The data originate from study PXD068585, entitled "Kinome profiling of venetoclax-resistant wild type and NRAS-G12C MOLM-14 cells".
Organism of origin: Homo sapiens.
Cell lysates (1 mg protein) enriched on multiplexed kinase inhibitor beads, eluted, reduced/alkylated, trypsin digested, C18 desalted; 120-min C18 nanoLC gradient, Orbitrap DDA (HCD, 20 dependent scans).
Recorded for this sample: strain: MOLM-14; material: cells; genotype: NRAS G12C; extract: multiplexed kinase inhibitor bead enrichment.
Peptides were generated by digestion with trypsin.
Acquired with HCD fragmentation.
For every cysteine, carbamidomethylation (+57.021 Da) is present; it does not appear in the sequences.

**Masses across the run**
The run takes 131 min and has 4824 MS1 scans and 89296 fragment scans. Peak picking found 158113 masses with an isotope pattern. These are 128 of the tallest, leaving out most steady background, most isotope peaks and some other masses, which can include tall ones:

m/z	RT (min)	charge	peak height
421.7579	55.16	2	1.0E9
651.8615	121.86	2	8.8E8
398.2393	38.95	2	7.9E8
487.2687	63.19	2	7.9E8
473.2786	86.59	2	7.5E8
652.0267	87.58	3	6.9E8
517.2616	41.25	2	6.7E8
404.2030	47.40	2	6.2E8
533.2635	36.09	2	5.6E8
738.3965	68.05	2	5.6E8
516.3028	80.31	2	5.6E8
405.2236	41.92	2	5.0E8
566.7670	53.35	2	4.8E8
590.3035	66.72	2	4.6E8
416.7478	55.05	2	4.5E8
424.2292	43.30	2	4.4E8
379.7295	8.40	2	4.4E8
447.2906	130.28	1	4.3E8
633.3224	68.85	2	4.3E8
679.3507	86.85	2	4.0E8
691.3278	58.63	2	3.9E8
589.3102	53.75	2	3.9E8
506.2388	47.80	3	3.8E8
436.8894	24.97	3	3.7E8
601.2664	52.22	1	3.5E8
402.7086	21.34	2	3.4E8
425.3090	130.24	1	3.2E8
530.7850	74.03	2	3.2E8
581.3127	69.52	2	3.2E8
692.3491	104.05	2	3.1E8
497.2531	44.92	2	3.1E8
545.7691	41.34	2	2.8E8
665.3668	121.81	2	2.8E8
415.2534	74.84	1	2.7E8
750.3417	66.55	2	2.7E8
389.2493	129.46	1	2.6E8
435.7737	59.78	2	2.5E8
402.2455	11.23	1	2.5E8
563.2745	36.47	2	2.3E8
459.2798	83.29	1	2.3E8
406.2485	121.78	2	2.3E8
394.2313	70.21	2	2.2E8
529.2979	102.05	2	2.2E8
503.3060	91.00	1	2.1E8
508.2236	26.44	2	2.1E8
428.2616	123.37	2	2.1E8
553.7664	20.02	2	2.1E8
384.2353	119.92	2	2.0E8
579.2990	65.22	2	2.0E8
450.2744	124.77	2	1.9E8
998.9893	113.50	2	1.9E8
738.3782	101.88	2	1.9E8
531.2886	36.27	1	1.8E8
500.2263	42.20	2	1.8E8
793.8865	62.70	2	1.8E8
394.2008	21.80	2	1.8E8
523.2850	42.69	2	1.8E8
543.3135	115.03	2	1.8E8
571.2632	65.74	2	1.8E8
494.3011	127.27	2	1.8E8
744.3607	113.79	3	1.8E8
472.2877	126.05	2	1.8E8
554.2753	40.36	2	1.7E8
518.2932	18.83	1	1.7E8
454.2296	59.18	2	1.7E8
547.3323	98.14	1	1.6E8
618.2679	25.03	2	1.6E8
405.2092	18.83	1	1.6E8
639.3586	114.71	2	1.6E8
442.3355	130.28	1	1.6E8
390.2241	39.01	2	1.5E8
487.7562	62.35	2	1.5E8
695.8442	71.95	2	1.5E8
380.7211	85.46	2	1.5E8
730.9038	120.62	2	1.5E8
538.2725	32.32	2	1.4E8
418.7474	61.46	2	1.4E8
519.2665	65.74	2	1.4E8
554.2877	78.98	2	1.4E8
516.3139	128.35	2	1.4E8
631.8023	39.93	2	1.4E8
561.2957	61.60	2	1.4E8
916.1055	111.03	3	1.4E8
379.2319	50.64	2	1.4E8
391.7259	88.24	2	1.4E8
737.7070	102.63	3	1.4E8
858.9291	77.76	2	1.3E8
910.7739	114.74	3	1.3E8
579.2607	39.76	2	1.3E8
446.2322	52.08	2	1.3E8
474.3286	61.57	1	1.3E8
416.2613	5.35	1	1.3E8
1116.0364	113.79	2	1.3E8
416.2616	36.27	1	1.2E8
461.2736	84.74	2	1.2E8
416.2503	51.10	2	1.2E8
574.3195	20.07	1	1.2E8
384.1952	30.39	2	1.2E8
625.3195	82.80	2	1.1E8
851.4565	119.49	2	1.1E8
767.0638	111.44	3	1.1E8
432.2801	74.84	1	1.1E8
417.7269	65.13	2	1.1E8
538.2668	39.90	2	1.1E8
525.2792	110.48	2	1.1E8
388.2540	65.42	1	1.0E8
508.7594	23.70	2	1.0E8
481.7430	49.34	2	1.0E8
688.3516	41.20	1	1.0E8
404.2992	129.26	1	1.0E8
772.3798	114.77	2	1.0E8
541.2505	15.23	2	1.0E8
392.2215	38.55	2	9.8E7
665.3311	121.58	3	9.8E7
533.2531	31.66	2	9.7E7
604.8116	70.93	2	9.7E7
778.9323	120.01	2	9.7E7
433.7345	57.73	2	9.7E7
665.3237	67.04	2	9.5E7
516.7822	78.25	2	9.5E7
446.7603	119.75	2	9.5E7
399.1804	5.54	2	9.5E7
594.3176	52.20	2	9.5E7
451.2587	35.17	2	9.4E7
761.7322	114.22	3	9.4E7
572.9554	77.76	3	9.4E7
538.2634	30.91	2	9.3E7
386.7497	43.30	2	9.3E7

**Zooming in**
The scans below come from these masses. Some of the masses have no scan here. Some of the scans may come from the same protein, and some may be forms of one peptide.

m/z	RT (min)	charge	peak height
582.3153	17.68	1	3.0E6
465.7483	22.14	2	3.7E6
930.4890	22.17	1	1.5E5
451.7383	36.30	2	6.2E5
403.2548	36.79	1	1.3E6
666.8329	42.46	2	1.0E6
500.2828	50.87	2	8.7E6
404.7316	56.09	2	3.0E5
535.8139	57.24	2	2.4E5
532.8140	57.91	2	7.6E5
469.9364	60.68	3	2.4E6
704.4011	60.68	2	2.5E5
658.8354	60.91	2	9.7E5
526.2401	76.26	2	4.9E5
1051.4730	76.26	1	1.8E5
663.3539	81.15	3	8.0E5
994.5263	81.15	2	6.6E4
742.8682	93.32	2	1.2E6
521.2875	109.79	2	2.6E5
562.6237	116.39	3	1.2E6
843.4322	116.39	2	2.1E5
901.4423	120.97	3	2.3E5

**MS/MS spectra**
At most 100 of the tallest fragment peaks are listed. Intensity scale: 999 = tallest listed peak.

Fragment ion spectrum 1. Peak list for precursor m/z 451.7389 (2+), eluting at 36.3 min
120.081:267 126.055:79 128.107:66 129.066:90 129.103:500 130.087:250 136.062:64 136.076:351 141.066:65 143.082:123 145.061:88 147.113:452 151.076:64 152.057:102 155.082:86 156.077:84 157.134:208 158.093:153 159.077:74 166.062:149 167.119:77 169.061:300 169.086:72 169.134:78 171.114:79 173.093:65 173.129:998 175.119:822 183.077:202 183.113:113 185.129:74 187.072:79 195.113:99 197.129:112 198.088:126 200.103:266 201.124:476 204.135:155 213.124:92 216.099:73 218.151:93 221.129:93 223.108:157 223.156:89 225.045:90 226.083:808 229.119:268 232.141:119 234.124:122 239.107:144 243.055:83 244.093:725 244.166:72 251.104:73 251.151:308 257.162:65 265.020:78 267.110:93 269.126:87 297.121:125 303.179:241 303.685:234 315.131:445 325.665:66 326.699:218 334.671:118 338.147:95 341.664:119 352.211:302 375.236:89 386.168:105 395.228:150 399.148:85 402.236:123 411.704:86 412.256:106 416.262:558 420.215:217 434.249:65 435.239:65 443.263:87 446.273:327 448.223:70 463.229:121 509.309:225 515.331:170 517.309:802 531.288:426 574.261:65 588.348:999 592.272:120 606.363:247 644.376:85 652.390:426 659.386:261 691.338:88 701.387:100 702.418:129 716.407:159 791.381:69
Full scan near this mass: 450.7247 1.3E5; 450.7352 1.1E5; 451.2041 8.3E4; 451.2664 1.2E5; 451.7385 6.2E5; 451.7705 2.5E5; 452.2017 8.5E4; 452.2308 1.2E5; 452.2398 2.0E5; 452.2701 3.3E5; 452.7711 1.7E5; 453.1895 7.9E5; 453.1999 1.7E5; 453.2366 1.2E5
Explained peaks: y1 +R = 175.119; y3 +TV = 375.236; y4 +A = 446.273; y5 +A = 517.309; y6 +A = 588.348; y7 +A = 659.386; y8 +G = 716.407; b2 +[+42.0106]-GS = 187.072; b3 +G = 244.093; b4 +A = 315.131; b5 +A = 386.168; y1-NH3 = 158.093; y2-NH3 = 257.162; b2-H2O = 169.061; b3-H2O = 226.083; b4-H2O = 297.121; a2 = 159.077; a3 = 216.099; internal GAA = 200.103
Best match: [+42.0106]-GSGAAAATVR (strong)

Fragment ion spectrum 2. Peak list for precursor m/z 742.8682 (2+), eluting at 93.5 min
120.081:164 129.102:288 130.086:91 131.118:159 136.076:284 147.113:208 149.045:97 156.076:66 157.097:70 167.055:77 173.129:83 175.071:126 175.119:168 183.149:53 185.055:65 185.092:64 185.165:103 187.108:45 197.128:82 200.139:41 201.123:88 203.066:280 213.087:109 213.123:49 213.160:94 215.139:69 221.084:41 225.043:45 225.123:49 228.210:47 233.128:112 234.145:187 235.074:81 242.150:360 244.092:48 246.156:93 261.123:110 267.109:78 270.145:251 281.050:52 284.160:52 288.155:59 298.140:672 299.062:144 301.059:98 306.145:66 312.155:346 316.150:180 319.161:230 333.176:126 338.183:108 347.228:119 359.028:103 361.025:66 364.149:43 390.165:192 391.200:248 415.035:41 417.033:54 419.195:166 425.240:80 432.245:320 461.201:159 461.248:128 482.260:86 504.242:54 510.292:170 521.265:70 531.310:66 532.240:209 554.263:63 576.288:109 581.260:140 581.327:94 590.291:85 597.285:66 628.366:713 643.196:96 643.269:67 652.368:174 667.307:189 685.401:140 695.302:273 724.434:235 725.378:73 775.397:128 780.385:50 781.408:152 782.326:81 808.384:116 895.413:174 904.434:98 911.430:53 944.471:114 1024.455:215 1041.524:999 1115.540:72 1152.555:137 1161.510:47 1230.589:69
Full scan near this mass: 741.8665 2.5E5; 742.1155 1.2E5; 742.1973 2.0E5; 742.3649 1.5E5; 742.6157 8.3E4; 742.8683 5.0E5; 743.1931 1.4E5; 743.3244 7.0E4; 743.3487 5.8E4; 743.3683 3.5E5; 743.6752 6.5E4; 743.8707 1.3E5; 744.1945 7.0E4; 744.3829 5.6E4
Explained peaks: y1 +K = 147.113; y2 +S = 234.145; y3 +L = 347.228; y4 +Y = 510.292; y5 +A = 581.327; y6 +A = 652.368; y7 +E = 781.408; y8 +Y = 944.471; y9 +P = 1041.524; y9^2 = 521.265; b2 +DS = 203.066; b3 +L = 316.150; y1-H2O = 129.102; y1-NH3 = 130.086; y10-NH3 = 1152.555; y10-H2O^2 = 576.288; b2-H2O = 185.055; b3-H2O = 298.140; a2 = 175.071; a3 = 288.155; internal AAY = 306.145; internal YEA = 364.149; internal PYE = 390.165; internal PYEA = 461.201; internal PYEAA = 532.240; internal PYEAAY = 695.302; Y immonium = 136.076
Best match: DSLQPYEAAYLSK (very strong)

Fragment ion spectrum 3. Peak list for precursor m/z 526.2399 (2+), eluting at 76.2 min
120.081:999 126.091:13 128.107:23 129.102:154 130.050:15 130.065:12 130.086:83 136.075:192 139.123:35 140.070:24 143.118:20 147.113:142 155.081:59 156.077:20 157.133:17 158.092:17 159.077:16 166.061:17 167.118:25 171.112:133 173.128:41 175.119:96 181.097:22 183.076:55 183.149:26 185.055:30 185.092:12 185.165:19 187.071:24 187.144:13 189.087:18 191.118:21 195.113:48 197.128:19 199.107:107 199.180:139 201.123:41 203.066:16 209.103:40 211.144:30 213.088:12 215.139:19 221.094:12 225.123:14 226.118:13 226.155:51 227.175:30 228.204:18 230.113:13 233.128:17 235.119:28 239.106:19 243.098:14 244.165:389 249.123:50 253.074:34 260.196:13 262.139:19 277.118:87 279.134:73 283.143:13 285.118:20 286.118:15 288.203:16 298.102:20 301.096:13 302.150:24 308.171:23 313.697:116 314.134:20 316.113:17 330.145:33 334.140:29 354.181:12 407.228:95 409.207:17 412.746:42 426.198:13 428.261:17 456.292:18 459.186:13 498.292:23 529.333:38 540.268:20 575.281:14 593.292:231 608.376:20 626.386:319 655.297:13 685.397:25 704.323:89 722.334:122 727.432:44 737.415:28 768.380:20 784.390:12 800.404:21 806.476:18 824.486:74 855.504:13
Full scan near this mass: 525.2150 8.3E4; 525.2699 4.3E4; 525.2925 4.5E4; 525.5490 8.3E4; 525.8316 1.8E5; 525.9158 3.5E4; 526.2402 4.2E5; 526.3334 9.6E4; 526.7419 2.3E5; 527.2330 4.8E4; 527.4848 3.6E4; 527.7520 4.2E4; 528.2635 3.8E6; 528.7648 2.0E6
Explained peaks: y1 +K = 147.113; y2 +P = 244.165; y3 +Y = 407.228; y5 +GE = 593.292; y6 +E = 722.334; b2 +[-17.0265]-QA = 183.076; b3 +F = 330.145; b4 +E = 459.186; y1-H2O = 129.102; y1-NH3 = 130.086; y2-H2O = 226.155; y5-H2O = 575.281; y6-H2O = 704.323; y7-H2O^2 = 426.198; a2 = 155.081; a3 = 302.150; internal EG-CO = 159.077; internal EG = 187.071; internal FE-CO = 249.123; internal FE = 277.118; internal EGE-H2O = 298.102; internal EGE = 316.113; internal FEG = 334.140; F immonium = 120.081; Y immonium = 136.075
Best match: [-17.0265]-QAFEGEYPK (very strong)

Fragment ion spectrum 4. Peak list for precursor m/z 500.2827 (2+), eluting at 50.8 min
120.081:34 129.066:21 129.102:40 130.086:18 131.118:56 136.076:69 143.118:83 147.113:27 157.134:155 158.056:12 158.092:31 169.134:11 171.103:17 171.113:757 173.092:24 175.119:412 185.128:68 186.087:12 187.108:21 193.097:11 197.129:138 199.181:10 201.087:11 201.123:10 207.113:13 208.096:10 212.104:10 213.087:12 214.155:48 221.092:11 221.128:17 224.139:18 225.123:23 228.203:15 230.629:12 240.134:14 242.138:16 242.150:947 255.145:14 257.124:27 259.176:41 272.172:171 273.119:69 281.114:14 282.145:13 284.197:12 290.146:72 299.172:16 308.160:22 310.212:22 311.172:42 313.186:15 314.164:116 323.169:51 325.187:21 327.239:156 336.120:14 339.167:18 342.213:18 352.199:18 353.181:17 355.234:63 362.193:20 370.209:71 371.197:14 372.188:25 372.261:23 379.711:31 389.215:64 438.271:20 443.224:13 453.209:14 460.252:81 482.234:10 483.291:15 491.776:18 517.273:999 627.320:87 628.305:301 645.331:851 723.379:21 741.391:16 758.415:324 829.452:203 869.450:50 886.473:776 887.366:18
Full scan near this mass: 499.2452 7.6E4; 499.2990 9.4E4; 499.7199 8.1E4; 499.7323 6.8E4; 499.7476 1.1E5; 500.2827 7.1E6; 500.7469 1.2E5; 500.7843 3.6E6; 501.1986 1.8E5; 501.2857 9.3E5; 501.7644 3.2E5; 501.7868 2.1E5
Explained peaks: y1 +R = 175.119; y2 +D = 290.146; y3 +V = 389.215; y4 +A = 460.252; y5 +G = 517.273; y6 +Q = 645.331; y6^2 = 323.169; y7 +L = 758.415; y7^2 = 379.711; y8 +A = 829.452; y9 +G = 886.473; b2 +IG = 171.113; b3 +A = 242.150; b4 +L = 355.234; b5 +Q = 483.291; y1-NH3 = 158.092; y2-NH3 = 273.119; y3-NH3 = 372.188; y4-NH3 = 443.224; y6-H2O = 627.320; y6-NH3 = 628.305; y6-H2O^2 = 314.164; y7-NH3 = 741.391; y9-NH3 = 869.450; b3-H2O = 224.139; a2 = 143.118; a3 = 214.155; a4 = 327.239; internal GA = 129.066; internal AL-CO = 157.134; internal AL = 185.128; internal QG = 186.087; internal QGA = 257.124; internal LQG = 299.172; internal ALQ = 313.186; internal GALQ = 370.209
Best match: IGALQGAVDR (very strong)

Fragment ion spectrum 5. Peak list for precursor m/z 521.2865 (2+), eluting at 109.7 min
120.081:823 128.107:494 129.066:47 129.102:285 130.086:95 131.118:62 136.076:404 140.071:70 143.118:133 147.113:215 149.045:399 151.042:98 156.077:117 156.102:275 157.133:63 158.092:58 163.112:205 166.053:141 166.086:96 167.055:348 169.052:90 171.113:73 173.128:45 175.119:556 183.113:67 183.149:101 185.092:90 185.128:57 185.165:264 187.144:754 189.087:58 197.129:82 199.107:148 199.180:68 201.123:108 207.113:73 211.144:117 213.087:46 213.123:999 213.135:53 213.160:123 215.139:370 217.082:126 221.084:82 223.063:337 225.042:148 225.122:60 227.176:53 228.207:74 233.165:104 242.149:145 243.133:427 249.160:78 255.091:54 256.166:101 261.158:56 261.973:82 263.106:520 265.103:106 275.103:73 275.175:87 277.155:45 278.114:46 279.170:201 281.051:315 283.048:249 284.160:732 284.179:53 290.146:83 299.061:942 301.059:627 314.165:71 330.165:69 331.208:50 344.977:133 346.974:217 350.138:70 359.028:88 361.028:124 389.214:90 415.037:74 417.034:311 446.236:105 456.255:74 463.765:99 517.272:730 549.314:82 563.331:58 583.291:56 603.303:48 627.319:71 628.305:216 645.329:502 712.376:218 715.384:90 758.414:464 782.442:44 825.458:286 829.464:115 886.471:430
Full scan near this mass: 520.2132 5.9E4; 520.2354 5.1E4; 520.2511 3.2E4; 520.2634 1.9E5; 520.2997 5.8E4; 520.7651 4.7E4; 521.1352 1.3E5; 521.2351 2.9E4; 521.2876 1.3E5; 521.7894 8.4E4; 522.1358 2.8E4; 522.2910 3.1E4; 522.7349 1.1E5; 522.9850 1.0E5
Compared with scan 4, this peptide measures about 42.01 Da heavier. Shared peaks include scan 4's y1, y2, y3, y5, y6, y7 and y9. Shifted by that mass: that scan's b2 to 213.123, b3 to 284.160.
Explained peaks: y1 +R = 175.119; y2 +D = 290.146; y3 +V = 389.214; y5 +GA = 517.272; y6 +Q = 645.329; y7 +L = 758.414; y9 +GA = 886.471; b1 +[+42.0106]-I = 156.102; b2 +G = 213.123; b3 +A = 284.160; y1-NH3 = 158.092; y6-H2O = 627.319; y6-NH3 = 628.305; y6-H2O^2 = 314.165; a1 = 128.107; a2 = 185.128; a3 = 256.166; internal GAL = 242.149
Best match: [+42.0106]-IGALQGAVDR (strong)

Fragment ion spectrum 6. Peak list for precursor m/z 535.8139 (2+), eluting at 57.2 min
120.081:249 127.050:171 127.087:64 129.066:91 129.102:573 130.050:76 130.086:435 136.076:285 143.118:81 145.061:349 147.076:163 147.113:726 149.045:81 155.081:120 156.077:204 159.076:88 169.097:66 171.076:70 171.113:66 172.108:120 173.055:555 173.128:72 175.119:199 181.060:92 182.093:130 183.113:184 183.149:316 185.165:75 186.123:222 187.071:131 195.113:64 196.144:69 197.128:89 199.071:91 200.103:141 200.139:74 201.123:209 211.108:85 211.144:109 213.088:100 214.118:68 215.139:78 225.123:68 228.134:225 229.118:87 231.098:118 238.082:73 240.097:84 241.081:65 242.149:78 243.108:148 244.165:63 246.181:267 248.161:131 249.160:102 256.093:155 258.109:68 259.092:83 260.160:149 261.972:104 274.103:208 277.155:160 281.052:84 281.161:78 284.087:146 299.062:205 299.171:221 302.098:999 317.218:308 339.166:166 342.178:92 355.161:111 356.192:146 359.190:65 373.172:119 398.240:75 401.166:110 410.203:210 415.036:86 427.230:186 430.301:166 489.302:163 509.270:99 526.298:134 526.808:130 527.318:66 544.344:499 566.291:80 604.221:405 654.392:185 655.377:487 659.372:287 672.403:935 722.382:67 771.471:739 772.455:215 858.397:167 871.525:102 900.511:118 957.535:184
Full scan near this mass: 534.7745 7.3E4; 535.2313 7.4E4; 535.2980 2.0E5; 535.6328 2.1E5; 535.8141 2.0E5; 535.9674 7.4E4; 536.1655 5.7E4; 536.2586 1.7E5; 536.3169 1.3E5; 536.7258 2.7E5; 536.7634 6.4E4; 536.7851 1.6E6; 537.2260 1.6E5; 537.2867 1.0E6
Explained peaks: y1 +K = 147.113; y6 = 659.372; y7 +I = 772.455; y8 +V = 871.525; b2 +QA = 200.103; b3 +V = 299.171; y1-H2O = 129.102; y1-NH3 = 130.086; y2-H2O = 200.139; y2-NH3 = 201.123; b2-H2O = 182.093; b3-H2O = 281.161; b7-H2O = 722.382; a2 = 172.108; precursor-H2O^2 = 526.808
Best match: QAVIAEQLAK (moderate)

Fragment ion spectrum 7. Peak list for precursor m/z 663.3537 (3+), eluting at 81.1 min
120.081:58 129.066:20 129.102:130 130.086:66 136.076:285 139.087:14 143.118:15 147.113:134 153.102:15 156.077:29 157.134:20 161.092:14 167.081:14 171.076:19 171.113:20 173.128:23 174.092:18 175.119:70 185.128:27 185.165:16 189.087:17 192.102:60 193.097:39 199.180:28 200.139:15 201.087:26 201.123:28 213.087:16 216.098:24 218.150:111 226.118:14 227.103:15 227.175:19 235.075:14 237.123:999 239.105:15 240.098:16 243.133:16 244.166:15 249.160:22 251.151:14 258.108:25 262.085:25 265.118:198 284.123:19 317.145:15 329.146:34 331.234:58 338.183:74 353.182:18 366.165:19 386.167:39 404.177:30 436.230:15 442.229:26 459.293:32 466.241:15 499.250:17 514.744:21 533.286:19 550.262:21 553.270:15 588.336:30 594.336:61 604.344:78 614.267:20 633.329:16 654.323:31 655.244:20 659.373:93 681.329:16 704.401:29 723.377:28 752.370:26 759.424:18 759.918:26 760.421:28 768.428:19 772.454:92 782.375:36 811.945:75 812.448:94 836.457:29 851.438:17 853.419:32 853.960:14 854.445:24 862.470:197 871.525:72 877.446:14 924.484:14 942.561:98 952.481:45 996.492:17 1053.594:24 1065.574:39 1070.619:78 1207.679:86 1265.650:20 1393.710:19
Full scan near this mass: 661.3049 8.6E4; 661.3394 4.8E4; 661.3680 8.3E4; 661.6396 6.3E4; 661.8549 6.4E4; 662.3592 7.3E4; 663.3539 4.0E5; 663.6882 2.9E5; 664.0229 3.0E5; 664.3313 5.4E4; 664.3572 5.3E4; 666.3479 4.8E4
Explained peaks: y1 +K = 147.113; y2 +A = 218.150; y3 +L = 331.234; y4 +Q = 459.293; y5 +E = 588.336; y6 +A = 659.373; y7 +I = 772.454; y8 +V = 871.525; y9 +A = 942.561; y10 +Q = 1070.619; y11 +H = 1207.679; y11^2 = 604.344; y13^2 +SI = 704.401; y14^2 +Q = 768.428; y15^2 +S = 811.945; y16^2 +T = 862.470; b2 +TY = 265.118; b3 +T = 366.165; y1-H2O = 129.102; y1-NH3 = 130.086; y2-H2O = 200.139; y2-NH3 = 201.123; y10-NH3 = 1053.594; y14-H2O^2 = 759.424; y14-NH3^2 = 759.918; y16-NH3^2 = 853.960; b9-H2O^2 = 514.744; b10-H2O^2 = 550.262; b16-NH3^2 = 877.446; a2 = 237.123; internal AV-CO = 143.118; internal IA-CO = 157.134; internal TS-CO = 161.092; internal TS-H2O = 171.076; internal AV = 171.113; internal IA = 185.128; internal TS = 189.087; internal AE = 201.087; internal SQ = 216.098; internal EQ-H2O = 240.098; internal IH = 251.151; internal EQ = 258.108; internal TSQ = 317.145; internal AEQ = 329.146; internal SIH = 338.183; internal TSQS = 404.177; internal HQAV = 436.230; internal IAEQ = 442.229; internal QSIH = 466.241; Y immonium = 136.076; y14-NH3^2 13C = 760.421; y15^2 13C = 812.448
Best match: TYTSQSIHQAVIAEQLAK (very strong)

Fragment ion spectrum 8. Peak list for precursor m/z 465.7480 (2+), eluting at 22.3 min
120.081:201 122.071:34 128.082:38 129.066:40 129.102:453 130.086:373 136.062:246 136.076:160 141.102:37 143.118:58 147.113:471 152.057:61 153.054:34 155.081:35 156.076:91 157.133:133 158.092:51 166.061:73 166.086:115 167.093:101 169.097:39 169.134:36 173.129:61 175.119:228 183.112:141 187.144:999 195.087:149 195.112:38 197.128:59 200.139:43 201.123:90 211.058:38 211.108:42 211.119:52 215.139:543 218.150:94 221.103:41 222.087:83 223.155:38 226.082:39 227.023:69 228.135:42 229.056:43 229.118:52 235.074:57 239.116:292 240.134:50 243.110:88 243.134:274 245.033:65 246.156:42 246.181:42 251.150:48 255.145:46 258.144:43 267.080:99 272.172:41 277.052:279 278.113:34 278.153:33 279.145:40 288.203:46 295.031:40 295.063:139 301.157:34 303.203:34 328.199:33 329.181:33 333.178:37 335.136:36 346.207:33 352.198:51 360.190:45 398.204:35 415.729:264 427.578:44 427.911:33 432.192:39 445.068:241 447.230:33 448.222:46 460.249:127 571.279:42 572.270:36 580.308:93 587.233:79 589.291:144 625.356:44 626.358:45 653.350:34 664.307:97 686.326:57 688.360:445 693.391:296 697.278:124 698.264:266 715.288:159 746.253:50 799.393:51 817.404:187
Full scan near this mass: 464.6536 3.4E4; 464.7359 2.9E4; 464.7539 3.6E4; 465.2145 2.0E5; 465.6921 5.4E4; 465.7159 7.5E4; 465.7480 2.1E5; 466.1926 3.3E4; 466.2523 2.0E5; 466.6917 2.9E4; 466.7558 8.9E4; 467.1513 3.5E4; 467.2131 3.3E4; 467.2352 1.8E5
Explained peaks: y1 +K = 147.113; y2 +A = 218.150; y3 +Q = 346.207; y4 +N = 460.249; y5 +E = 589.291; y6 +V = 688.360; y7 +E = 817.404; b2 +LE = 243.134; y1-H2O = 129.102; y1-NH3 = 130.086; y2-H2O = 200.139; y2-NH3 = 201.123; y3-H2O = 328.199; y3-NH3 = 329.181; y5-H2O = 571.279; y5-NH3 = 572.270; y7-H2O = 799.393; a2 = 215.139
Best match: LEVENQAK (very strong)

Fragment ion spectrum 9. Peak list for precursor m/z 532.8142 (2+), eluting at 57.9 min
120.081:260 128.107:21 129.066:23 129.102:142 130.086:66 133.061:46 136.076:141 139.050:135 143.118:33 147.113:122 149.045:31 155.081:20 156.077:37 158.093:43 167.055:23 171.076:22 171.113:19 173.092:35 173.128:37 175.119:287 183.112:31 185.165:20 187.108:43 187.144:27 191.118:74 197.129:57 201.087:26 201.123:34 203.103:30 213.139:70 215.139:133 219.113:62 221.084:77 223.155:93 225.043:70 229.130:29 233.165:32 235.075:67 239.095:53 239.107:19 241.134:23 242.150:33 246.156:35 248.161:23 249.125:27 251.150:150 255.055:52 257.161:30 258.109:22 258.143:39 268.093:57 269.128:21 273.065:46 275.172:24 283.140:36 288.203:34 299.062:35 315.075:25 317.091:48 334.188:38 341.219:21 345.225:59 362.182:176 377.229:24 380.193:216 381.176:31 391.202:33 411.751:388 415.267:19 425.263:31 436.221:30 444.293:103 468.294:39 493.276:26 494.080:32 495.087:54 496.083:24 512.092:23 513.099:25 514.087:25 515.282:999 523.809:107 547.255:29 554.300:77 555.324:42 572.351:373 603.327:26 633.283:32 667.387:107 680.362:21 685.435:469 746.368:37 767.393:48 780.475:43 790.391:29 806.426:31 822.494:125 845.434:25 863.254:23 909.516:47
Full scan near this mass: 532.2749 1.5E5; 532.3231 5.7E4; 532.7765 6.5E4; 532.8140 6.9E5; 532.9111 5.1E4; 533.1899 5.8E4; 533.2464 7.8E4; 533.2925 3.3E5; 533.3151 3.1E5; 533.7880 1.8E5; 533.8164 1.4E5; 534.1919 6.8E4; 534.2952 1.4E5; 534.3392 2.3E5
Explained peaks: y1 +R = 175.119; y2 +A = 246.156; y3 +V = 345.225; y4 +V = 444.293; y5 +Q = 572.351; y6 +L = 685.435; y7 +H = 822.494; y7^2 = 411.751; y8^2 +L = 468.294; b3 +ELH = 380.193; b4 +L = 493.276; y1-NH3 = 158.093; y2-NH3 = 229.130; y5-NH3 = 555.324; b3-H2O = 362.182; b5-H2O = 603.327; a2 = 215.139; precursor-H2O^2 = 523.809; internal LQV = 341.219
Best match: ELHLQVVAR (very strong)

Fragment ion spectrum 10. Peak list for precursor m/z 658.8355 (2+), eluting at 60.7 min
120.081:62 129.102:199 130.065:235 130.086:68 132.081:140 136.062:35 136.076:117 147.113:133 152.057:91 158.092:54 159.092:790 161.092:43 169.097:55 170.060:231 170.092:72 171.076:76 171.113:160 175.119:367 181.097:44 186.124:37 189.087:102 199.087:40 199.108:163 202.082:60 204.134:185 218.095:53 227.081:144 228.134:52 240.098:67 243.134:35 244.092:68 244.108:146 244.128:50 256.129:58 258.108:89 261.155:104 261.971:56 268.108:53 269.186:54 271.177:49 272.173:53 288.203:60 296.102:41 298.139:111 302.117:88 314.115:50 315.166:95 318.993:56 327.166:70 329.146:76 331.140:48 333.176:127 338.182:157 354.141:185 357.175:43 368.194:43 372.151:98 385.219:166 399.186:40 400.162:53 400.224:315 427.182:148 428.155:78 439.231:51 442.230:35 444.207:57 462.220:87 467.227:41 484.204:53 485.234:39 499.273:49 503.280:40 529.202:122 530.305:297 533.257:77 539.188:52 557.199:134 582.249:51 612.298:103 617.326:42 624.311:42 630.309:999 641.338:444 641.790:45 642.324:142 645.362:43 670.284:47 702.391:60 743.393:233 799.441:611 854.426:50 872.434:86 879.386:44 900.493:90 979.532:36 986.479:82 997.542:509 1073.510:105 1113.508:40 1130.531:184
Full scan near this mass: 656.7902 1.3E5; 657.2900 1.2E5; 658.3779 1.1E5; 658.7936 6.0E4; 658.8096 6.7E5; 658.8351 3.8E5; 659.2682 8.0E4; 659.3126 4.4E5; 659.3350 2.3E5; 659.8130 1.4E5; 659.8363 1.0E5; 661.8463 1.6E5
Explained peaks: y1 +R = 175.119; y2 +L = 288.203; y6 = 645.362; y7 +G = 702.391; y8 +P = 799.441; y8^2 = 400.224; y9 +T = 900.493; y10 +P = 997.542; y10^2 = 499.273; b2 +ST = 189.087; y1-NH3 = 158.092; y2-NH3 = 271.177; y9-NH3^2 = 442.230; y10-H2O = 979.532; b2-H2O = 171.076; b3-H2O = 302.117; a2 = 161.092; internal TAA = 244.128; internal TPG = 256.129; internal PTPGN = 467.227
Best match: STMPTPGNTAALR (very strong)
Looks chimeric with: WGSNELPAEEGK/2 at m/z 658.81, with y1 = 147.113; y2 = 204.134; b2 = 244.108; b3 = 331.140; y3 = 333.176; y4 = 462.220; y5 = 533.257; y6 = 630.309; y7 = 743.393; y8 = 872.434; y9 = 986.479; y10 = 1073.510; y11 = 1130.531

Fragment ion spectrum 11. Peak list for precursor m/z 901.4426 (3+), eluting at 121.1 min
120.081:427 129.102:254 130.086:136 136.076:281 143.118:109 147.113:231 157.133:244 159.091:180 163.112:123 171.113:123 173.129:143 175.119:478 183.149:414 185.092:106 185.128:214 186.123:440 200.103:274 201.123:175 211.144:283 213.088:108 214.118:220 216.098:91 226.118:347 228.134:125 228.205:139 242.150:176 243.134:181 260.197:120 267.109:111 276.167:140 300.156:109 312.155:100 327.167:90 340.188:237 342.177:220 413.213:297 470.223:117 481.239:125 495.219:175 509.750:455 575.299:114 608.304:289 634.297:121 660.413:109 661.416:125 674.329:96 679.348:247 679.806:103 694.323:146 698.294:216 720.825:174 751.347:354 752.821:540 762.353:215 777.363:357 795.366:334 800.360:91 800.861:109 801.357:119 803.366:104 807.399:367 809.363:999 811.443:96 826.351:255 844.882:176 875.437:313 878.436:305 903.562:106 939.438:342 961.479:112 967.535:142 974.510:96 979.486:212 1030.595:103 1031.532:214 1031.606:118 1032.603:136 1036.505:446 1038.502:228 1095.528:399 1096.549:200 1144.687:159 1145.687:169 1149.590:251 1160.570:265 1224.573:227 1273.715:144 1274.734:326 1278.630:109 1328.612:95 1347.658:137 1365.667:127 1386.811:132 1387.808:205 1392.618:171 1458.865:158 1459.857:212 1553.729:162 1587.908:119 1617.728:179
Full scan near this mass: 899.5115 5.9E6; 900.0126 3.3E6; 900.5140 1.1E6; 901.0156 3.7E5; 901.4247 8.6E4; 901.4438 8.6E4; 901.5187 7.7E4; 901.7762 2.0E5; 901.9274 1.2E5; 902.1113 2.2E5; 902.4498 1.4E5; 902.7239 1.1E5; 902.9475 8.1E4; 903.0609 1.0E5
Explained peaks: y1 +R = 175.119; y2 +T = 276.167; y5 +M[+15.9949]M[+15.9949]Q = 698.294; y6 +Q = 826.351; y7 +L = 939.438; y7^2 = 470.223; y8 +V = 1038.502; y9 +G = 1095.528; y10 +E = 1224.573; y13 +ESL = 1553.729; y13^2 = 777.363; b2 +HE = 267.109; b4 +DL = 495.219; b5 +L = 608.304; b7 +AQ = 807.399; b8 +A = 878.436; b9 +T = 979.486; b10 +G = 1036.505; b11 +I = 1149.590; b11^2 = 575.299; b12 +E = 1278.630; b13 +S = 1365.667; y5-CH4SO = 634.297; y6-CH4SO = 762.353; y7-CH4SO = 875.437; y8-CH4SO = 974.510; y9-CH4SO = 1031.532; y10-CH4SO = 1160.570; b9-H2O = 961.479; b9-H2O^2 = 481.239; b10-H2O^2 = 509.750; b13-H2O = 1347.658; b13-H2O^2 = 674.329; internal GIE = 300.156
Best match: HEDLLAQATGIESLEGVLQM[+15.9949]M[+15.9949]QTR (very strong)

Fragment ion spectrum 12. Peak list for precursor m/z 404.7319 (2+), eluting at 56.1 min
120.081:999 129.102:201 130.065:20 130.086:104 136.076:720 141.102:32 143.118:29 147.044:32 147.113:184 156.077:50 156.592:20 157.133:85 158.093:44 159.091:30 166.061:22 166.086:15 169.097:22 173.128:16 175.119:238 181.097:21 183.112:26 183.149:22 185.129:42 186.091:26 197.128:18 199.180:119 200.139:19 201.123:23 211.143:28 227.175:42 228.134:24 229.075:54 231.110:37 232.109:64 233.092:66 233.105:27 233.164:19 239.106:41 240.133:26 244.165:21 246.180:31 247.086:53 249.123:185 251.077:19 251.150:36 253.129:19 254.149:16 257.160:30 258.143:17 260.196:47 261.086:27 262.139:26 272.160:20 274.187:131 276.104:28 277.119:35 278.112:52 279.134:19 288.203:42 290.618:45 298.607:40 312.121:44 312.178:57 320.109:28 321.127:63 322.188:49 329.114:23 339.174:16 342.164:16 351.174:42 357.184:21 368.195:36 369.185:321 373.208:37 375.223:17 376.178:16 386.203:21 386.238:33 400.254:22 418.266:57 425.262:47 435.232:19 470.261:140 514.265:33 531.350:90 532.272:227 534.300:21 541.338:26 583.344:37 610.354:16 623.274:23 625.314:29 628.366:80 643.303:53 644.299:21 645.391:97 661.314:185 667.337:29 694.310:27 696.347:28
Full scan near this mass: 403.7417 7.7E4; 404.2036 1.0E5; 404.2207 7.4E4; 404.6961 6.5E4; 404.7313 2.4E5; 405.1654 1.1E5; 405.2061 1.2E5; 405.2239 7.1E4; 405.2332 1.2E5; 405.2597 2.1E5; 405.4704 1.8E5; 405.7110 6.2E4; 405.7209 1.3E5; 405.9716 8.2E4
Explained peaks: y1 +K = 147.113; y2 +L = 260.196; y4 +GT = 418.266; y5 +L = 531.350; y6 +N = 645.391; b2 +YN = 278.112; y1-H2O = 129.102; y1-NH3 = 130.086; y4-H2O = 400.254; y4-NH3^2 = 201.123; y6-NH3 = 628.366; b2-NH3 = 261.086; internal LGT-H2O = 254.149; internal LGT = 272.160; internal NLGT = 386.203; Y immonium = 136.076
Best match: YNLGTLK (moderate)

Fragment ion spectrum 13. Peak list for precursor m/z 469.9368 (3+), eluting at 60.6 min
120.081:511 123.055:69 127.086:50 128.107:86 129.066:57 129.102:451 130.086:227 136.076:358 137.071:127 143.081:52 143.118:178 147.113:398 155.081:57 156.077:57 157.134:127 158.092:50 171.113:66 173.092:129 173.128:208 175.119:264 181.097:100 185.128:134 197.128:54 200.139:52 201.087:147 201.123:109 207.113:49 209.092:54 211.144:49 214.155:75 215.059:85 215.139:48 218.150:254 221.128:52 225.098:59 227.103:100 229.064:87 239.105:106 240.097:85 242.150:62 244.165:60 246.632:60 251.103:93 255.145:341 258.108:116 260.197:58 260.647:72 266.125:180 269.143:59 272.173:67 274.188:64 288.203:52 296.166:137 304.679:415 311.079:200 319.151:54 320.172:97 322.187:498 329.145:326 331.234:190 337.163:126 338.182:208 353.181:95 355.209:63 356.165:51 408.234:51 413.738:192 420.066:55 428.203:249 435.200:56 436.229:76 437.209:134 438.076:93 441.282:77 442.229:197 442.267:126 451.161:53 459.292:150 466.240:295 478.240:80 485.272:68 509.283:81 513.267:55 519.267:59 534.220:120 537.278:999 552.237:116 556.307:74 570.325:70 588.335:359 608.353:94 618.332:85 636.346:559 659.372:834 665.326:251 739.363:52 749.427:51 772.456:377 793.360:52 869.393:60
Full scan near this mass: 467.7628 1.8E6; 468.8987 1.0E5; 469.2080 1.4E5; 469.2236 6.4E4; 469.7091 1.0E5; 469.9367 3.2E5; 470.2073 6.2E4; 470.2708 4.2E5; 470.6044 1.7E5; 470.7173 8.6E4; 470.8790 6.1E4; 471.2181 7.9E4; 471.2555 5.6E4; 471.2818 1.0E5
Compared with scan 7, this peptide measures about 580.25 Da lighter. The peaks in common include scan 7's y1, y2, y3, y4, y5, y6 and y7.
Explained peaks: y1 +K = 147.113; y2 +A = 218.150; y3 +L = 331.234; y4 +Q = 459.292; y5 +E = 588.335; y6 +A = 659.372; y7 +I = 772.456; b2 +SI = 201.123; b3 +H = 338.182; b4 +Q = 466.240; b5 +A = 537.278; b5^2 = 269.143; b6 +V = 636.346; b7 +I = 749.427; y1-H2O = 129.102; y1-NH3 = 130.086; y2-H2O = 200.139; y4-H2O = 441.282; y4-NH3 = 442.267; y5-H2O = 570.325; b3-H2O = 320.172; b5-H2O = 519.267; b6-H2O = 618.332; a2 = 173.128; a5 = 509.283; a6 = 608.353; internal AEQ = 329.145; internal HQA = 337.163; internal HQAV = 436.229; internal IAEQ = 442.229
Best match: SIHQAVIAEQLAK (very strong)

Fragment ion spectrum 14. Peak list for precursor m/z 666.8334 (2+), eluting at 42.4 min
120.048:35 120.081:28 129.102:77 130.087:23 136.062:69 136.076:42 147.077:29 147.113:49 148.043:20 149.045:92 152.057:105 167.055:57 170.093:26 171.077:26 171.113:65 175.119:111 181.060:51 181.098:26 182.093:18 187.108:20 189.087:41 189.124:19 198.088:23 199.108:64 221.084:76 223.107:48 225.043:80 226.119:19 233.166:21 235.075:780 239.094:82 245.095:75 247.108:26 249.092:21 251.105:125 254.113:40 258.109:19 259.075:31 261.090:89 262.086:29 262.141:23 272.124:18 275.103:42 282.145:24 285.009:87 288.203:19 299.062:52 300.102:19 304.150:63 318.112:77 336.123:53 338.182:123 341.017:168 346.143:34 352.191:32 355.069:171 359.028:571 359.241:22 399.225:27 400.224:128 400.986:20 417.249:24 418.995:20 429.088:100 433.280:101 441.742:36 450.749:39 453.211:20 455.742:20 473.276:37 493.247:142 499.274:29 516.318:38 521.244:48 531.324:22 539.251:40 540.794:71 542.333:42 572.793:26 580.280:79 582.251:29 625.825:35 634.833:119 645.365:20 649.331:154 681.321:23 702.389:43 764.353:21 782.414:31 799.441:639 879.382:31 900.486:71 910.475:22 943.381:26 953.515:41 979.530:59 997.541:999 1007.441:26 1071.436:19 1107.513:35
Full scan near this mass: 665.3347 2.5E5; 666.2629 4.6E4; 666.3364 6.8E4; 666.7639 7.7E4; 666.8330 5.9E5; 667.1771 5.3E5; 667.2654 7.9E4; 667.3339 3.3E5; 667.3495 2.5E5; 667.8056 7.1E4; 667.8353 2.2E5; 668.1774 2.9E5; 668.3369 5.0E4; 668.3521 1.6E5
Against scan 10, the neutral mass is about 16.00 Da heavier. Recurring here: that scan's y2, y6, y7, y8, y8^2, y9, y10 and y10^2.
Explained peaks: y1 +R = 175.119; y2 +L = 288.203; y3 +A = 359.241; y5 +TA = 531.324; y6 +N = 645.365; y7 +G = 702.389; y8 +P = 799.441; y8^2 = 400.224; y9 +T = 900.486; y9^2 = 450.749; y10 +P = 997.541; y10^2 = 499.274; y11^2 +M[+15.9949] = 572.793; b2 +ST = 189.087; b3 +M[+15.9949] = 336.123; y8-NH3 = 782.414; y9-H2O^2 = 441.742; y10-H2O = 979.530; y11-CH4SO^2 = 540.794; b2-H2O = 171.077; b3-CH4SO = 272.124; b3-H2O = 318.112; precursor-CH4SO^2 = 634.833; internal TM[+15.9949]P = 346.143
Best match: STM[+15.9949]PTPGNTAALR (very strong)

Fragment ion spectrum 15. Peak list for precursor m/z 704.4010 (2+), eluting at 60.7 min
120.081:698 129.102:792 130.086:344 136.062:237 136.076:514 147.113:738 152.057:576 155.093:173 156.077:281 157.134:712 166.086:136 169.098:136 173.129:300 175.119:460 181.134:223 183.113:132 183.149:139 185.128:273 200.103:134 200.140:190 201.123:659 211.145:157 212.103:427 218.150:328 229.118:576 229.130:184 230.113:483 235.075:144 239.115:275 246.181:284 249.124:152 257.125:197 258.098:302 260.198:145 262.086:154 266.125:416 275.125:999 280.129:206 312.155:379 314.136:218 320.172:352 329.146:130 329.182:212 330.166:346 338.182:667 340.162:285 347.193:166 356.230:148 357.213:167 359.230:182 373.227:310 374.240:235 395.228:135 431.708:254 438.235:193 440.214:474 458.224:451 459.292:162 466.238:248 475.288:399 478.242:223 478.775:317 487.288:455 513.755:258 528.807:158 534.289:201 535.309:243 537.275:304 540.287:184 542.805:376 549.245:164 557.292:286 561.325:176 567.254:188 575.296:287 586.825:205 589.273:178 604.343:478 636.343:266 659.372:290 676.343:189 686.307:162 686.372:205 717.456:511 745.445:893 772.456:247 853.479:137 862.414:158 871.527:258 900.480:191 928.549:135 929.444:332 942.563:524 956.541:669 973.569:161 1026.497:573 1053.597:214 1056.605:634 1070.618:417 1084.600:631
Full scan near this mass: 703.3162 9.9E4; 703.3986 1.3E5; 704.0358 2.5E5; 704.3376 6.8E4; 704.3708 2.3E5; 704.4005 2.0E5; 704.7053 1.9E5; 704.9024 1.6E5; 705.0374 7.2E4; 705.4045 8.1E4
Same neutral mass as scan 13, in a different charge state and at about the same time. Recurring here: scan 13's b4, b5, b6, y1, y2, y4, y6 and y7.
Explained peaks: y1 +K = 147.113; y2 +A = 218.150; y4 +QL = 459.292; y6 +AE = 659.372; y7 +I = 772.456; y8 +V = 871.527; y9 +A = 942.563; y10 +Q = 1070.618; y11^2 +H = 604.343; b2 +SI = 201.123; b3 +H = 338.182; b4 +Q = 466.238; b5 +A = 537.275; b6 +V = 636.343; y1-H2O = 129.102; y1-NH3 = 130.086; y2-H2O = 200.140; y10-NH3 = 1053.597; b2-H2O = 183.113; b3-H2O = 320.172; b11-H2O^2 = 586.825; a2 = 173.129; internal AEQ = 329.146
Best match: SIHQAVIAEQLAK (very strong)

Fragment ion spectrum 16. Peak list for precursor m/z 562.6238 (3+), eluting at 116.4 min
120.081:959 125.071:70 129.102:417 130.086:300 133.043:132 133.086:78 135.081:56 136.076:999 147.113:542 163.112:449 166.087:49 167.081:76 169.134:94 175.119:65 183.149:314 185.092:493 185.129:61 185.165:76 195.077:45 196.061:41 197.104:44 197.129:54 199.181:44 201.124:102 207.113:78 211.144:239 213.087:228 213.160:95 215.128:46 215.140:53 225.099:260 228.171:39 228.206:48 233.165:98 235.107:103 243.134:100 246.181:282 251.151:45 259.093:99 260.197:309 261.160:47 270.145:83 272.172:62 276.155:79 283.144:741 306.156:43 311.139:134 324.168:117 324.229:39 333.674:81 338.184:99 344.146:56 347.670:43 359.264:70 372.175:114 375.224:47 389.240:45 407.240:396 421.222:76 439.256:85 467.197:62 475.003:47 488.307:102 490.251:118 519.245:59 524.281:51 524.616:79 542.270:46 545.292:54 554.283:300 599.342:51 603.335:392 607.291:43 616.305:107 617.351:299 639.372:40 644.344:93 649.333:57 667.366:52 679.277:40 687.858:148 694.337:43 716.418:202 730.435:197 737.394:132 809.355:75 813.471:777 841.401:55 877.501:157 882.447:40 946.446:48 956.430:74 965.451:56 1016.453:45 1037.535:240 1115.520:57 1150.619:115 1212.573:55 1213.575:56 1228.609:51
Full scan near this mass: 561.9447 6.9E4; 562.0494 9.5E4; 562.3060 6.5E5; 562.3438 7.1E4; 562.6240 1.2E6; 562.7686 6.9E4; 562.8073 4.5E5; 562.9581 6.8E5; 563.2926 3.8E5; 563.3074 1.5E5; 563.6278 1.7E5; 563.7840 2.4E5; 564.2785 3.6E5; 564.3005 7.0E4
Explained peaks: y1 +K = 147.113; y2 +V = 246.181; y3 +I = 359.264; y4 +E = 488.307; y5 +E = 617.351; y6 +I = 730.435; y7 +F = 877.501; y7^2 = 439.256; y8 +C = 1037.535; y9 +I = 1150.619; y10^2 +H = 644.344; y11^2 +S = 687.858; y12^2 +V = 737.394; y13^3 +P = 524.281; b2 +DP = 213.087; b6 = 649.333; b7 +C = 809.355; b8 +F = 956.430; y1-H2O = 129.102; y1-NH3 = 130.086; y2-H2O = 228.171; y5-H2O = 599.342; b2-H2O = 195.077; a2 = 185.092; internal VSH-H2O = 306.156; internal VSH = 324.168; internal SHI = 338.184; internal IEE = 372.175; internal PVSH = 421.222; internal FIEE = 519.245; internal PVSHIC = 694.337; F immonium = 120.081; C(cam) immonium = 133.043; y13^3 13C = 524.616
Best match: DPVSHICFIEEIVK (very strong)

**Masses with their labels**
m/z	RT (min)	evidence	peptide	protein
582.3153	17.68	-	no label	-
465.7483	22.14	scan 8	LEVENQAK	COG5
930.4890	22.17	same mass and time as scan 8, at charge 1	LEVENQAK	COG5
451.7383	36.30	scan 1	[+42.0106]-GSGAAAATVR	COG5
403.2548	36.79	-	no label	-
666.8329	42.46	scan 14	STM[+15.9949]PTPGNTAALR	COG5
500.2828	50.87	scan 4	IGALQGAVDR	COG5
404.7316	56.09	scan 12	YNLGTLK (uncertain)	COG5, if the peptide is right
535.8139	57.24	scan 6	QAVIAEQLAK (uncertain)	COG5, if the peptide is right
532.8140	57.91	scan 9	ELHLQVVAR	COG5
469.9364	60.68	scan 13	SIHQAVIAEQLAK	COG5
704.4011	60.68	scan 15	SIHQAVIAEQLAK	COG5
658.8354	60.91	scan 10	STMPTPGNTAALR	COG5
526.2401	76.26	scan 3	[-17.0265]-QAFEGEYPK	COG5
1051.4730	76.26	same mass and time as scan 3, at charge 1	[-17.0265]-QAFEGEYPK	COG5
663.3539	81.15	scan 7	TYTSQSIHQAVIAEQLAK	COG5
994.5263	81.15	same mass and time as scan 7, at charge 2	TYTSQSIHQAVIAEQLAK	COG5
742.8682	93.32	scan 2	DSLQPYEAAYLSK	COG5
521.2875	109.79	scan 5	[+42.0106]-IGALQGAVDR	COG5
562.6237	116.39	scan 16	DPVSHICFIEEIVK	COG5
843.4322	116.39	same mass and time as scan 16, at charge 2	DPVSHICFIEEIVK	COG5
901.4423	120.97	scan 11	HEDLLAQATGIESLEGVLQM[+15.9949]M[+15.9949]QTR	COG5

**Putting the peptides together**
- Scans 1, 2, 3, 4, 5, 7, 8, 9, 10, 11, 13, 14, 15 and 16: 11 peptides of Conserved oligomeric Golgi complex subunit 5 (COG5, Q9UP83). These scans cover residues 48-57, 77-94, 105-147, 237-244, 315-327, 360-373, 407-415 and 476-488 of its 860 residues. Scans 6 and 12 may belong here too.